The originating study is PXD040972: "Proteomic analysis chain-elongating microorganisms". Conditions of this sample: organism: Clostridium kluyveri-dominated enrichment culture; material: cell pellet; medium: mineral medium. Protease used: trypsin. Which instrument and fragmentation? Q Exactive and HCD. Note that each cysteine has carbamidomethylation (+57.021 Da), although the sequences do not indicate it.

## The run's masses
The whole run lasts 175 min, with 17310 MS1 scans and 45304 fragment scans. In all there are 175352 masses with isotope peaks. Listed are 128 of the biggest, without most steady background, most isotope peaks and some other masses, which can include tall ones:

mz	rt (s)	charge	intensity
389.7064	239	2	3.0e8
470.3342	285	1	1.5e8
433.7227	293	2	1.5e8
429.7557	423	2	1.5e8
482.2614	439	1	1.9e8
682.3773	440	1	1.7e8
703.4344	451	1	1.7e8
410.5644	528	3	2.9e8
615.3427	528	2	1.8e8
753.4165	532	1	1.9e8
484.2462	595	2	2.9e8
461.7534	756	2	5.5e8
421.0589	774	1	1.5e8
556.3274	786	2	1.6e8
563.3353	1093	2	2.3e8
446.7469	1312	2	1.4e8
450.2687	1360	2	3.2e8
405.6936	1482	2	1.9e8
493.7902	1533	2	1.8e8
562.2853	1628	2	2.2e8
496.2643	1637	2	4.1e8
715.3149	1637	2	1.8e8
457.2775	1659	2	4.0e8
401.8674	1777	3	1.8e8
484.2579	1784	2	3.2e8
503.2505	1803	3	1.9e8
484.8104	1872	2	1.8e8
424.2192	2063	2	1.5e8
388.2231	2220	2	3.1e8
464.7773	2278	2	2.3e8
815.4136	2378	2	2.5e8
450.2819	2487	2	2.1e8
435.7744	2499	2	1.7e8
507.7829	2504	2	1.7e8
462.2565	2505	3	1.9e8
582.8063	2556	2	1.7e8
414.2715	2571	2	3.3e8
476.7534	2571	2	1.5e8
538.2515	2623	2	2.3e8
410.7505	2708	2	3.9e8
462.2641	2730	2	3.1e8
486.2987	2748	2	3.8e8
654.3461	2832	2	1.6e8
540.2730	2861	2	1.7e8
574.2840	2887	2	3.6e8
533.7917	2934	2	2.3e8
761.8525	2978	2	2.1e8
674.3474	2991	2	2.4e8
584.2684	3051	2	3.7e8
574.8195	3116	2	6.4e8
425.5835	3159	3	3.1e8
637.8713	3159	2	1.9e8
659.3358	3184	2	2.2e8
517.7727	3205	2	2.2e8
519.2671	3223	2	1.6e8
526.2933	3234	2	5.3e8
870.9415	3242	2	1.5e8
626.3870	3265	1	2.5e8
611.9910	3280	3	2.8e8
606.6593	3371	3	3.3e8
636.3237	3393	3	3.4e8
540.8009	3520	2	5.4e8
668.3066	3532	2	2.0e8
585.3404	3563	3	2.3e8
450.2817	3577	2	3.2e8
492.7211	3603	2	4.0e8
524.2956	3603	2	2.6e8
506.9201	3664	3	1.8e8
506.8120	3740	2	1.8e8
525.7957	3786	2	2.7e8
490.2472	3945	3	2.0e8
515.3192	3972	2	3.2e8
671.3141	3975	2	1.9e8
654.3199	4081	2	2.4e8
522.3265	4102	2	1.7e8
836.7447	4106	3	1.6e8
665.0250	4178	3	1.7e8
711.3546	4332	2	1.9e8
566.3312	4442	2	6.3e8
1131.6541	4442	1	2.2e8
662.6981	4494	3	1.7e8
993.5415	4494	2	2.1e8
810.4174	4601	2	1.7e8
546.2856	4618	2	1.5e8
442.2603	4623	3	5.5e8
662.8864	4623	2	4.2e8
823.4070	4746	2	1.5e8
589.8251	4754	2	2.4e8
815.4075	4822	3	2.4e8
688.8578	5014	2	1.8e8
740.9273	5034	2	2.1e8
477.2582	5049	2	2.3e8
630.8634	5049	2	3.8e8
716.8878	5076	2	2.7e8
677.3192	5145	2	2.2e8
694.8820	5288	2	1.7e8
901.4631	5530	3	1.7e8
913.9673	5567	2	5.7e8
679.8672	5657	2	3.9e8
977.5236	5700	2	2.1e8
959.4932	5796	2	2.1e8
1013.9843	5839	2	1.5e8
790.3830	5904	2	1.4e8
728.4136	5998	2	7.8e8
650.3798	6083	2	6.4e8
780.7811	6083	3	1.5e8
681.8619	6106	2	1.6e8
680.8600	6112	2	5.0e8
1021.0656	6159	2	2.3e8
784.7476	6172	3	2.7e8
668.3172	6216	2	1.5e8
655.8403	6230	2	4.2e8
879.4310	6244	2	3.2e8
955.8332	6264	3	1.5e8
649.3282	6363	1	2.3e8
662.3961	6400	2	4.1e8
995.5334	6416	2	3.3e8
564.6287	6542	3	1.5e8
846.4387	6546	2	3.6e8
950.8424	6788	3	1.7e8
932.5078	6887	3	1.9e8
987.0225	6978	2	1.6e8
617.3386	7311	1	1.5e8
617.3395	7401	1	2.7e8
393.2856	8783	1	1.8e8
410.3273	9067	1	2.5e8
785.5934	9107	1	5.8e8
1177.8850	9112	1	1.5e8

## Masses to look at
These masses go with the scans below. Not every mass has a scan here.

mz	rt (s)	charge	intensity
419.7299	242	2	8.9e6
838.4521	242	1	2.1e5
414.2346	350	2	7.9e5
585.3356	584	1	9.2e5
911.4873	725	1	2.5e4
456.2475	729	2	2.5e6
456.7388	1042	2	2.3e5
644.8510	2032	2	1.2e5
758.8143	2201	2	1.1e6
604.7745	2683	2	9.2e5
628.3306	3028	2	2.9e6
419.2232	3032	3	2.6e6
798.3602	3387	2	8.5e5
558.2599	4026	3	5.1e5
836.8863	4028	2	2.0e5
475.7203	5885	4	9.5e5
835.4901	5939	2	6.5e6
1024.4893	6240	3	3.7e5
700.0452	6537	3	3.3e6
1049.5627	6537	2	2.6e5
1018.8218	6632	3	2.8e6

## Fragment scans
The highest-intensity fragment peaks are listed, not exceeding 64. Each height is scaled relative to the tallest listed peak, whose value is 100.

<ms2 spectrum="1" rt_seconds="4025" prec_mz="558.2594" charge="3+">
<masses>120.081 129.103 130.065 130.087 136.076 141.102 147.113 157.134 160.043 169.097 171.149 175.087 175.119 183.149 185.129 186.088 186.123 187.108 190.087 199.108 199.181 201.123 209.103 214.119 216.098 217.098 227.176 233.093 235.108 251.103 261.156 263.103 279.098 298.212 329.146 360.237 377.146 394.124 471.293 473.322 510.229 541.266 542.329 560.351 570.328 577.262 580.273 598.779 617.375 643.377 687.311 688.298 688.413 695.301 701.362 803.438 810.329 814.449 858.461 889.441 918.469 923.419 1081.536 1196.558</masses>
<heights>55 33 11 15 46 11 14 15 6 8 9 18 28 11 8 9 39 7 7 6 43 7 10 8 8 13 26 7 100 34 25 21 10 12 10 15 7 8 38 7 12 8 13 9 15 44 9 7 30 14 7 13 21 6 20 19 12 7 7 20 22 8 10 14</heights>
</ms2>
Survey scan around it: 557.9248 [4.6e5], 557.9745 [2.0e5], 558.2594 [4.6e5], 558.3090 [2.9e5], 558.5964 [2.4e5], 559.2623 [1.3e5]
Call: DFNVDYDDAGSIGKR at M+1, 99%
Annotation:
175.119  y1
360.237  y3
473.322  y4
560.351  y5
617.375  y6
688.413  y7
803.438  y8
918.469  y9
1081.536  y10
541.266  y10^2
1196.558  y11
598.779  y11^2
263.103  b2
377.146  b3
235.108  a2
216.098  internal AGS
329.146  internal NVD
394.124  internal DYD
120.081  F immonium
136.076  Y immonium

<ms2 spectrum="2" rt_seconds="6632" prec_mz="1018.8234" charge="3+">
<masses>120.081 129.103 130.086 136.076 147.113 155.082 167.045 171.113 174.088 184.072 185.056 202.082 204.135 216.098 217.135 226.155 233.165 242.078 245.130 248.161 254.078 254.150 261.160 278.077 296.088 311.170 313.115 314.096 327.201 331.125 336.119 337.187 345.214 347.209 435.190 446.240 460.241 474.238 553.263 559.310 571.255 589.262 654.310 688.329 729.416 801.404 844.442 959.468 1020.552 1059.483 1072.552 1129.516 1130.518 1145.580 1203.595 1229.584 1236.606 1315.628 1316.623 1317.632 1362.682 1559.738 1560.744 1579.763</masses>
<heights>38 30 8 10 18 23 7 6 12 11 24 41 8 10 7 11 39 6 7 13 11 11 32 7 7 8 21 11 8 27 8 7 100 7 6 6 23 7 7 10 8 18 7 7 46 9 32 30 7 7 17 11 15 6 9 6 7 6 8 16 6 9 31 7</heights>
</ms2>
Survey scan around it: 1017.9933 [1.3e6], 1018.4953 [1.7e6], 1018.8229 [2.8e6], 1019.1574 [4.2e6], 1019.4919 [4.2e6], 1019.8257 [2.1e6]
Call: NSEPGVGYDVLTDKYVNMIDN[Deamidated]GIVDPTK, 99%
Annotation:
147.113  y1
248.161  y2
345.214  y3
460.241  y4
559.310  y5
729.416  y7
844.442  y8
959.468  y9
1072.552  y10
1203.595  y11
1317.632  y12
1579.763  y14
1362.682  y25^2
202.082  b2
331.125  b3
129.103  y1-H2O
130.086  y1-NH3
327.201  y3-H2O
184.072  b2-H2O
185.056  b2-NH3
313.115  b3-H2O
314.096  b3-NH3
174.088  a2
155.082  internal PG
171.113  internal GI
254.150  internal PGV
311.170  internal PGVG
336.119  internal GYD
435.190  internal VGYD
474.238  internal PGVGY
589.262  internal PGVGYD
136.076  Y immonium

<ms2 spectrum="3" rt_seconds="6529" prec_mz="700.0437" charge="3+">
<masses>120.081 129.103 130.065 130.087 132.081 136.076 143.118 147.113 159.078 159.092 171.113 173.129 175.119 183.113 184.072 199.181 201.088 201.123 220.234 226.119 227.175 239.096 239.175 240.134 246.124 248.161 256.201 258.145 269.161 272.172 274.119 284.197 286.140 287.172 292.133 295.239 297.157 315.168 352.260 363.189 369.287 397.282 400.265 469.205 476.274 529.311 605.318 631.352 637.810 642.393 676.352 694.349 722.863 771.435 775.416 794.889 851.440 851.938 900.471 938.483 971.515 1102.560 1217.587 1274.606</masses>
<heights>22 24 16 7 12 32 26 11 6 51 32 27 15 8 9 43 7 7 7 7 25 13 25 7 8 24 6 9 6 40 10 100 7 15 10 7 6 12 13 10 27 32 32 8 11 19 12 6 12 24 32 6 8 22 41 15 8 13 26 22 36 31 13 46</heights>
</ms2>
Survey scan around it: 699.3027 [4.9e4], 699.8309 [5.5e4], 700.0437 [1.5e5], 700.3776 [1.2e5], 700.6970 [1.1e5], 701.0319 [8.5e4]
Call: IGIILGSGLGDMAEEIEKPR, 99%
Annotation:
175.119  y1
272.172  y2
400.265  y3
529.311  y4
642.393  y5
771.435  y6
900.471  y7
971.515  y8
1102.560  y9
1217.587  y10
1274.606  y11
637.810  y11^2
694.349  y12^2
722.863  y13^2
794.889  y15^2
171.113  b2
284.197  b3
397.282  b4
143.118  a2
256.201  a3
369.287  a4
199.181  internal II-CO
201.088  internal AE
227.175  internal II
240.134  internal EK-H2O
258.145  internal EK
286.140  internal LGD
315.168  internal LGSG

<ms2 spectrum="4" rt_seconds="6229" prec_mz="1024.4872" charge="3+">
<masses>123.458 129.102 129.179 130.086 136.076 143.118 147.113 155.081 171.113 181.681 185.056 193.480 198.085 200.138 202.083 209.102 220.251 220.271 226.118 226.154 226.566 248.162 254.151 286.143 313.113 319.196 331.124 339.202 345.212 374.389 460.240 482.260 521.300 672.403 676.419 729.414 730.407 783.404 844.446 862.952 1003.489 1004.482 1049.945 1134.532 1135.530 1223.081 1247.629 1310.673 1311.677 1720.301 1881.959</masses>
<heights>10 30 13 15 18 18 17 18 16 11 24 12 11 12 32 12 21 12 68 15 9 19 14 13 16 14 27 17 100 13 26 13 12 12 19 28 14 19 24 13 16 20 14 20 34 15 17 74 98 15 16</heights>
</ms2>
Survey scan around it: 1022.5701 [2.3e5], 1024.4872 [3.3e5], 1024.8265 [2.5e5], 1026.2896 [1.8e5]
Call: NSEPGVGYDVLTDKYVNM[Oxidation]IDN[Deamidated]GIVDPTK at M+1, 90%
Annotation:
147.113  y1
248.162  y2
345.212  y3
460.240  y4
672.403  y6
729.414  y7
844.446  y8
202.083  b2
331.124  b3
129.102  y1-H2O
130.086  y1-NH3
185.056  b2-NH3
313.113  b3-H2O
254.151  internal PGV
286.143  internal N[Deamidated]GI
136.076  Y immonium

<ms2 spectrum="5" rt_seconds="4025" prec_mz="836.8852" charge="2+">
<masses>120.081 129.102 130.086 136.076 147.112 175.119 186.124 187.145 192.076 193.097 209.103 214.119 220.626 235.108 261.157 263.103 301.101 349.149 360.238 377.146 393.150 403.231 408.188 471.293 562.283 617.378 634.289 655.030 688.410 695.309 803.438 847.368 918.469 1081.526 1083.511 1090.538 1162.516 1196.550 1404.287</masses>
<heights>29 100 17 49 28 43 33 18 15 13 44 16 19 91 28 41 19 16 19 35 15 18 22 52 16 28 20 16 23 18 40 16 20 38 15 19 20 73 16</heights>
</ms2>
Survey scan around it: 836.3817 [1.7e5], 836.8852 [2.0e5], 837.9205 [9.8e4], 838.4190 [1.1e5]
Call: DFNVDYDDAGSIGKR at M+1, 99%
Annotation:
175.119  y1
360.238  y3
617.378  y6
688.410  y7
803.438  y8
918.469  y9
1081.526  y10
1196.550  y11
263.103  b2
377.146  b3
235.108  a2
349.149  a3
186.124  internal GK
214.119  internal NV
120.081  F immonium
136.076  Y immonium

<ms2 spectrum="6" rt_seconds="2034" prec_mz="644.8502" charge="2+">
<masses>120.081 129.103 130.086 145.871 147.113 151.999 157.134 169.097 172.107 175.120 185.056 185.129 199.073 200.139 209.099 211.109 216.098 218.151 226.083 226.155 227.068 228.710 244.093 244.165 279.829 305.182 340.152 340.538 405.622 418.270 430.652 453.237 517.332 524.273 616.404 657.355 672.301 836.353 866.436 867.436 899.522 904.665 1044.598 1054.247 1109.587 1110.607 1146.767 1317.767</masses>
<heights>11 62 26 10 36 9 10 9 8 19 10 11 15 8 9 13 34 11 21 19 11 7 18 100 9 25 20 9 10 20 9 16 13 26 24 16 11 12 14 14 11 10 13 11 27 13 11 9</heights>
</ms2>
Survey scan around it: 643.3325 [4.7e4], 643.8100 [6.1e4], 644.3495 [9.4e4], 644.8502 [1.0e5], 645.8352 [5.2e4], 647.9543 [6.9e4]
Call: NENSQVVVISAK at M+1, 99%
Annotation:
147.113  y1
218.151  y2
305.182  y3
418.270  y4
517.332  y5
616.404  y6
1044.598  y10
244.093  b2
672.301  b6
129.103  y1-H2O
130.086  y1-NH3
200.139  y2-H2O
226.083  b2-H2O
227.068  b2-NH3
216.098  a2

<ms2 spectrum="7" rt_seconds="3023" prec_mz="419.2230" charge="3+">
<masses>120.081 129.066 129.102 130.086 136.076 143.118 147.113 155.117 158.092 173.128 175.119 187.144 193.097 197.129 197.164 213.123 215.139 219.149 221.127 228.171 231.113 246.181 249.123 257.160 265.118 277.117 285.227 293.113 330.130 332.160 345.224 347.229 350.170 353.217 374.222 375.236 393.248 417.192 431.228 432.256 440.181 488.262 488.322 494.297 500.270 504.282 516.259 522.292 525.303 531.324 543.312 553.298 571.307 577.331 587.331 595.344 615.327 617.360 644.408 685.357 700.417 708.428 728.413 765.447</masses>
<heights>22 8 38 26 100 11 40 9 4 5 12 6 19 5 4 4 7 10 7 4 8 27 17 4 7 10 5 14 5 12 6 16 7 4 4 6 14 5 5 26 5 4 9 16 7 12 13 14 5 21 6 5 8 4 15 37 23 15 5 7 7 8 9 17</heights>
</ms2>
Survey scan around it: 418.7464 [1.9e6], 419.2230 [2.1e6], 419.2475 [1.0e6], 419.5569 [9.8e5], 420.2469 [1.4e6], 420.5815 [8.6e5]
Call: KIEEAYEFVK, 99%
Annotation:
147.113  y1
246.181  y2
393.248  y3
197.129  y3^2
522.292  y4
685.357  y5
500.270  b4
571.307  b5
129.102  y1-H2O
130.086  y1-NH3
228.171  y2-H2O
375.236  y3-H2O
504.282  y4-H2O
353.217  b3-H2O
553.298  b5-H2O
543.312  a5
330.130  internal EEA
440.181  internal YEF
120.081  F immonium
136.076  Y immonium

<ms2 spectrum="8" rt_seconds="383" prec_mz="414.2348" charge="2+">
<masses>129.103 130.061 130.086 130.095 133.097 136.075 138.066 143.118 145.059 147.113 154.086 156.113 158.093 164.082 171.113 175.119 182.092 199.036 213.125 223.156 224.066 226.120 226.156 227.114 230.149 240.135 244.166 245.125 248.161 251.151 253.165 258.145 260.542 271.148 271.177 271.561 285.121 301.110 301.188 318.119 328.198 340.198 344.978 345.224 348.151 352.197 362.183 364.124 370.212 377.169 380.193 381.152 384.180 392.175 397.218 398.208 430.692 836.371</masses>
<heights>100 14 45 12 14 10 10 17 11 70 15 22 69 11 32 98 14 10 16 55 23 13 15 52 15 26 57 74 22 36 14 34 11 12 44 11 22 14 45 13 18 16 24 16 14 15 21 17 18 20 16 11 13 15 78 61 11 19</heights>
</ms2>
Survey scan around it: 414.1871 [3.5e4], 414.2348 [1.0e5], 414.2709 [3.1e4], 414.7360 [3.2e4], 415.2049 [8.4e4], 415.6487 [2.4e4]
Call: not identified

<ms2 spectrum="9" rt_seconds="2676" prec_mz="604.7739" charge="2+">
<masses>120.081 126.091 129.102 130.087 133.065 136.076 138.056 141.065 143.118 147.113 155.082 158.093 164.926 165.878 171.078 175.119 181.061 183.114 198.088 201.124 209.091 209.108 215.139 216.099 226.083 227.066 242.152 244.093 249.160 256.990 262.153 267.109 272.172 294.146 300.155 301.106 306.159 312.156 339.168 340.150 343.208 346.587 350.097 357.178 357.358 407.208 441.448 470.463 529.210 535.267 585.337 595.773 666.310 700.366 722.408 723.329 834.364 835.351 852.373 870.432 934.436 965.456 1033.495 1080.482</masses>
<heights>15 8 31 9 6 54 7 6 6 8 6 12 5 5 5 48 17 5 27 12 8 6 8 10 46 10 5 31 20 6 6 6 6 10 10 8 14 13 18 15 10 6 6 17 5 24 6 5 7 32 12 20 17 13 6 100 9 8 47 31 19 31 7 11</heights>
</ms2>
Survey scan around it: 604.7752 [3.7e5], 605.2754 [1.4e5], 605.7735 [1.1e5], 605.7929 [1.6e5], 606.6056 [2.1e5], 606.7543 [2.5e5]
Call: QDLEGMQTMR, 99%
Annotation:
175.119  y1
306.159  y2
407.208  y3
535.267  y4
666.310  y5
723.329  y6
852.373  y7
965.456  y8
1080.482  y9
244.093  b2
357.178  b3
158.093  y1-NH3
834.364  y7-H2O
835.351  y7-NH3
226.083  b2-H2O
227.066  b2-NH3
339.168  b3-H2O
340.150  b3-NH3
216.099  a2
595.773  parent-H2O^2
300.155  internal LEG

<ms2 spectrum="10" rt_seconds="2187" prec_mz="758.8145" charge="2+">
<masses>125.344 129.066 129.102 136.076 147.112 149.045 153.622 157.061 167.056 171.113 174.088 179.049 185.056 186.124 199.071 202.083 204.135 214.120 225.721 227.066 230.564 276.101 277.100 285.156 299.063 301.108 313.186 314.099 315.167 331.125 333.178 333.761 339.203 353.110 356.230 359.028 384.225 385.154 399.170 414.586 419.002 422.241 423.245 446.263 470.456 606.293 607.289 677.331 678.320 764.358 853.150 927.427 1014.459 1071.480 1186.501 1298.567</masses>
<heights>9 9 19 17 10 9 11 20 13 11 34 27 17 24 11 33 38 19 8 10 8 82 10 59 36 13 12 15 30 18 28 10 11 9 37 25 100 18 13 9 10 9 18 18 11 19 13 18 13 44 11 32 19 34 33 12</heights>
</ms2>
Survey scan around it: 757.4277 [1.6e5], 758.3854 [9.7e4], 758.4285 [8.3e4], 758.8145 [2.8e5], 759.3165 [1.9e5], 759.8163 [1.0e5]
Call: NSEDGSYSACIEGK, 99%
Annotation:
147.112  y1
204.135  y2
333.178  y3
446.263  y4
606.293  y5
677.331  y6
764.358  y7
927.427  y8
1014.459  y9
1071.480  y10
1186.501  y11
202.083  b2
331.125  b3
129.102  y1-H2O
186.124  y2-H2O
315.167  y3-H2O
185.056  b2-NH3
314.099  b3-NH3
174.088  a2
136.076  Y immonium

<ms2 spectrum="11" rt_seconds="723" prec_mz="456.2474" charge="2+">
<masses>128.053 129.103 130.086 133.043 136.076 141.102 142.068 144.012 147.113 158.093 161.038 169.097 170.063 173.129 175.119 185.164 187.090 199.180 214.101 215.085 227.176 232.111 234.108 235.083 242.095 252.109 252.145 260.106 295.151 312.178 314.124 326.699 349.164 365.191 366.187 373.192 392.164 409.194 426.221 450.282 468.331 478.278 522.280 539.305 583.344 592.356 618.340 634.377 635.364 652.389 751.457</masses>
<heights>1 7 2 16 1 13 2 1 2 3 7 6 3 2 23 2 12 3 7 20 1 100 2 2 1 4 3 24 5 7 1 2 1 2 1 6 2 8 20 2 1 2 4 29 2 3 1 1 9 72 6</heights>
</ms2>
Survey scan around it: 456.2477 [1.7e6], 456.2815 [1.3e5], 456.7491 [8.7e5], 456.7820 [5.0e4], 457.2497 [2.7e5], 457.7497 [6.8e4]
Call: CVLINHR, 99%
Annotation:
175.119  y1
312.178  y2
426.221  y3
539.305  y4
652.389  y5
326.699  y5^2
751.457  y6
260.106  b2
373.192  b3
158.093  y1-NH3
295.151  y2-NH3
409.194  y3-NH3
522.280  y4-NH3
635.364  y5-NH3
242.095  b2-H2O
133.043  a1
232.111  a2
199.180  internal LI-CO
227.176  internal LI
252.109  internal NH
365.191  internal INH
478.278  internal LINH

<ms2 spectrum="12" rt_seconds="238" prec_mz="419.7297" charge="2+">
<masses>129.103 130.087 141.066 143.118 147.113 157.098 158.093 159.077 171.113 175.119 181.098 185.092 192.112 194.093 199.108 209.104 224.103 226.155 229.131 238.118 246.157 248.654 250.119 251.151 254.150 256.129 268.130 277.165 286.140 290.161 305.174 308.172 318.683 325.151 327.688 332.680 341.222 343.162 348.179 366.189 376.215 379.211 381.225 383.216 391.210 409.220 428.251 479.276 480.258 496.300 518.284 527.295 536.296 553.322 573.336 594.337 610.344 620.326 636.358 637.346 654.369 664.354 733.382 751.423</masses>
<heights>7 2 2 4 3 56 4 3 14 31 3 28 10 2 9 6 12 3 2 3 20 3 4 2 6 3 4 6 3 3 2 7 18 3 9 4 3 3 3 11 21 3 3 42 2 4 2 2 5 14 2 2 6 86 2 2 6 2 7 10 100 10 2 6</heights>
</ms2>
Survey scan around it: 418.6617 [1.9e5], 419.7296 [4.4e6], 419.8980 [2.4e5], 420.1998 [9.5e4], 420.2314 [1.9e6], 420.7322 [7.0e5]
Call: SPTGLHAR, 99%
Annotation:
175.119  y1
246.157  y2
383.216  y3
496.300  y4
248.654  y4^2
553.322  y5
277.165  y5^2
654.369  y6
327.688  y6^2
751.423  y7
376.215  y7^2
185.092  b2
286.140  b3
343.162  b4
158.093  y1-NH3
229.131  y2-NH3
366.189  y3-NH3
479.276  y4-NH3
536.296  y5-NH3
636.358  y6-H2O
637.346  y6-NH3
318.683  y6-H2O^2
268.130  b3-H2O
325.151  b4-H2O
157.098  a2
141.066  internal TG-H2O
143.118  internal GL-CO
159.077  internal TG
171.113  internal GL
181.098  internal PT-H2O
199.108  internal PT
209.104  internal HA
238.118  internal PTG-H2O
251.151  internal LH
256.129  internal PTG
308.172  internal GLH
379.211  internal GLHA
409.220  internal TGLH

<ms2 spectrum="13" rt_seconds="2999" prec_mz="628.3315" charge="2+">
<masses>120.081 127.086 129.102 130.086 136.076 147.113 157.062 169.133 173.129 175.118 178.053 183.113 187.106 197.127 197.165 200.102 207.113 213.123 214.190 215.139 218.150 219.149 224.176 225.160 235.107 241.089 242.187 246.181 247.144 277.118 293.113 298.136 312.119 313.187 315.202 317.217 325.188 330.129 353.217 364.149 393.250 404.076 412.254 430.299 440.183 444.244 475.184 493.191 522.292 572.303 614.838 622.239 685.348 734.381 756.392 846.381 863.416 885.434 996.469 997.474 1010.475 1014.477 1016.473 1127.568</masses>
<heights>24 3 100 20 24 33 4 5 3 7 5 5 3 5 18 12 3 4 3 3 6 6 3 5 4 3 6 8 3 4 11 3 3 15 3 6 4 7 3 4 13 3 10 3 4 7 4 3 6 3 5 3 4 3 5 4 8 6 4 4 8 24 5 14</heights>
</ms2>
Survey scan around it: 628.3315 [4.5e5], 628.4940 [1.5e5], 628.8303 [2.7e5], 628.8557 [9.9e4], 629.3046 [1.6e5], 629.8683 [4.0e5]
Same neutral mass as scan 7, in a different charge state and at about the same time. The peaks in common include that scan's y1, y2, y3, y4 and y5.
Call: KIEEAYEFVK, 99%
Annotation:
147.113  y1
246.181  y2
393.250  y3
522.292  y4
685.348  y5
756.392  y6
885.434  y7
1014.477  y8
1127.568  y9
242.187  b2
863.416  b7
1010.475  b8
129.102  y1-H2O
130.086  y1-NH3
996.469  y8-H2O
224.176  b2-H2O
225.160  b2-NH3
353.217  b3-H2O
846.381  b7-NH3
214.190  a2
207.113  internal AY-CO
219.149  internal FV-CO
235.107  internal AY
247.144  internal FV
277.118  internal EF
293.113  internal YE
312.119  internal EEA-H2O
330.129  internal EEA
364.149  internal EAY
440.183  internal YEF
493.191  internal EEAY
120.081  F immonium
136.076  Y immonium
997.474  y8-H2O iso1

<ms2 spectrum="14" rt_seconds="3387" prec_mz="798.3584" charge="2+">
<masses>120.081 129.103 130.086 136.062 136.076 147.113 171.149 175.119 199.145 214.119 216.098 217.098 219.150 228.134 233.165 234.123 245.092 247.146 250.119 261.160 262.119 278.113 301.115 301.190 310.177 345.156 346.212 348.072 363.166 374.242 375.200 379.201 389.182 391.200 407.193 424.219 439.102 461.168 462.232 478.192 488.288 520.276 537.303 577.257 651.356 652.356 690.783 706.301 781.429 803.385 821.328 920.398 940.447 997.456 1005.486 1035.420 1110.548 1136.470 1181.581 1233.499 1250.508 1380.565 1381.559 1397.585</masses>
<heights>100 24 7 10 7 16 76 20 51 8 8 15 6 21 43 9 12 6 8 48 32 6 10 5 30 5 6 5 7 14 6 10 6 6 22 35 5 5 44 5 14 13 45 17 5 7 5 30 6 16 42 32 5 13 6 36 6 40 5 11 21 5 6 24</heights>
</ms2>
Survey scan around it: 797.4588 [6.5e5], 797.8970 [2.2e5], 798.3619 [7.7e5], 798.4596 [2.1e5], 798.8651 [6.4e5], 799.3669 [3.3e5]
Call: VVFNTDVDEDSAER, 90%
Annotation:
175.119  y1
375.200  y3
462.232  y4
577.257  y5
706.301  y6
821.328  y7
920.398  y8
1035.420  y9
1136.470  y10
1250.508  y11
1397.585  y12
199.145  b2
346.212  b3
1233.499  y11-NH3
1380.565  y12-NH3
690.783  y12-NH3^2
171.149  a2
216.098  internal NT
219.150  internal VF-CO
234.123  internal FN-CO
247.146  internal VF
262.119  internal FN
345.156  internal FNT-H2O
363.166  internal FNT
478.192  internal FNTD
120.081  F immonium
1381.559  y12-NH3 iso1

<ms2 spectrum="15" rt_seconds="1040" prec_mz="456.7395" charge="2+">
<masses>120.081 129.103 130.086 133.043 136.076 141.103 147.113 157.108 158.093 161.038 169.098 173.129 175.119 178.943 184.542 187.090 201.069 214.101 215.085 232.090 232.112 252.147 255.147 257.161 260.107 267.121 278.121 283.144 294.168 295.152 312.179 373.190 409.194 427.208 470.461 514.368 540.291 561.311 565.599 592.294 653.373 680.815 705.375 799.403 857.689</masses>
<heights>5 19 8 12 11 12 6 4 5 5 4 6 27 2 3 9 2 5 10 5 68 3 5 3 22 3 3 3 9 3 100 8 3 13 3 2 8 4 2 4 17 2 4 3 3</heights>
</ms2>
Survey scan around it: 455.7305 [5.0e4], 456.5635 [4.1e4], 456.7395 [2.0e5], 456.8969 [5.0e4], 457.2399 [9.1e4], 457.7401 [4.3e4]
Compared with scan 11, the neutral mass is about 0.98 Da heavier. Recurring here: scan 11's b2, b3, y1 and y2. Moved by the same mass: that scan's y3 to 427.208, y4 to 540.291, y5 to 653.373.
Call: CVLIN[Deamidated]HR, 99%
Annotation:
175.119  y1
312.179  y2
427.208  y3
540.291  y4
653.373  y5
260.107  b2
373.190  b3
157.108  y1-H2O
158.093  y1-NH3
294.168  y2-H2O
295.152  y2-NH3
409.194  y3-H2O
133.043  a1
232.112  a2

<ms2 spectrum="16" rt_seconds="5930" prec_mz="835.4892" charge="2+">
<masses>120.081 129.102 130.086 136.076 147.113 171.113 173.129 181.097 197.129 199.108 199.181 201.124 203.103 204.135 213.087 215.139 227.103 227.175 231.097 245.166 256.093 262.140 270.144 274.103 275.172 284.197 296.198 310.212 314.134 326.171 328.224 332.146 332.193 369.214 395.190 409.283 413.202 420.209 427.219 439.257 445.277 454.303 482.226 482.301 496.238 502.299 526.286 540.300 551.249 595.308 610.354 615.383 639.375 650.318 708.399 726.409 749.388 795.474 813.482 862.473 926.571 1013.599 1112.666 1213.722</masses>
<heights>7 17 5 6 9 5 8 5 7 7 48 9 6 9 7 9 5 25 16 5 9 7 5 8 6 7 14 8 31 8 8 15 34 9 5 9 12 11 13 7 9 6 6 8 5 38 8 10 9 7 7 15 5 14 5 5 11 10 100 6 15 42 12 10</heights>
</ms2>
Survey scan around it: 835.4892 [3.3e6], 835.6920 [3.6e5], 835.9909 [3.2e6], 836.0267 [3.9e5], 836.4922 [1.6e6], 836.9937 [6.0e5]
Call: IITETVSIPTIGIGAGK, 99%
Annotation:
147.113  y1
204.135  y2
275.172  y3
332.193  y4
445.277  y5
502.299  y6
615.383  y7
813.482  y9
926.571  y10
1013.599  y11
1112.666  y12
1213.722  y13
227.175  b2
328.224  b3
129.102  y1-H2O
130.086  y1-NH3
795.474  y9-H2O
310.212  b3-H2O
439.257  b4-H2O
540.300  b5-H2O
639.375  b6-H2O
726.409  b7-H2O
199.181  a2
171.113  internal IG
173.129  internal TV-CO
181.097  internal PT-H2O
197.129  internal IT-H2O
199.108  internal PT
201.124  internal TV
203.103  internal TE-CO
213.087  internal TE-H2O
215.139  internal IT
231.097  internal TE
284.197  internal IGI
314.134  internal TET-H2O
332.146  internal TET
369.214  internal PTIG
482.301  internal PTIGI

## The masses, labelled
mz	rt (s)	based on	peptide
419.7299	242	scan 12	SPTGLHAR
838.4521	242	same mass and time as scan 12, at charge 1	SPTGLHAR
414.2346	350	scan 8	not assigned
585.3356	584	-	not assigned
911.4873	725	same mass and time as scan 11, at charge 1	CVLINHR
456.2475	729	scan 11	CVLINHR
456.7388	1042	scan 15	CVLIN[Deamidated]HR
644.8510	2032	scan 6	NENSQVVVISAK at M+1
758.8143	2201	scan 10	NSEDGSYSACIEGK
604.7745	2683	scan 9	QDLEGMQTMR
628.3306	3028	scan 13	KIEEAYEFVK
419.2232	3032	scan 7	KIEEAYEFVK
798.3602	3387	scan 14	VVFNTDVDEDSAER
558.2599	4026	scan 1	DFNVDYDDAGSIGKR at M+1
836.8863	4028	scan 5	DFNVDYDDAGSIGKR at M+1
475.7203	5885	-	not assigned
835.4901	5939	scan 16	IITETVSIPTIGIGAGK
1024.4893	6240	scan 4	NSEPGVGYDVLTDKYVNM[Oxidation]IDN[Deamidated]GIVDPTK at M+1
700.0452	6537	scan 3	IGIILGSGLGDMAEEIEKPR
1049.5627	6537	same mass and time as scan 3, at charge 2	IGIILGSGLGDMAEEIEKPR
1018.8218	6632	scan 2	NSEPGVGYDVLTDKYVNMIDN[Deamidated]GIVDPTK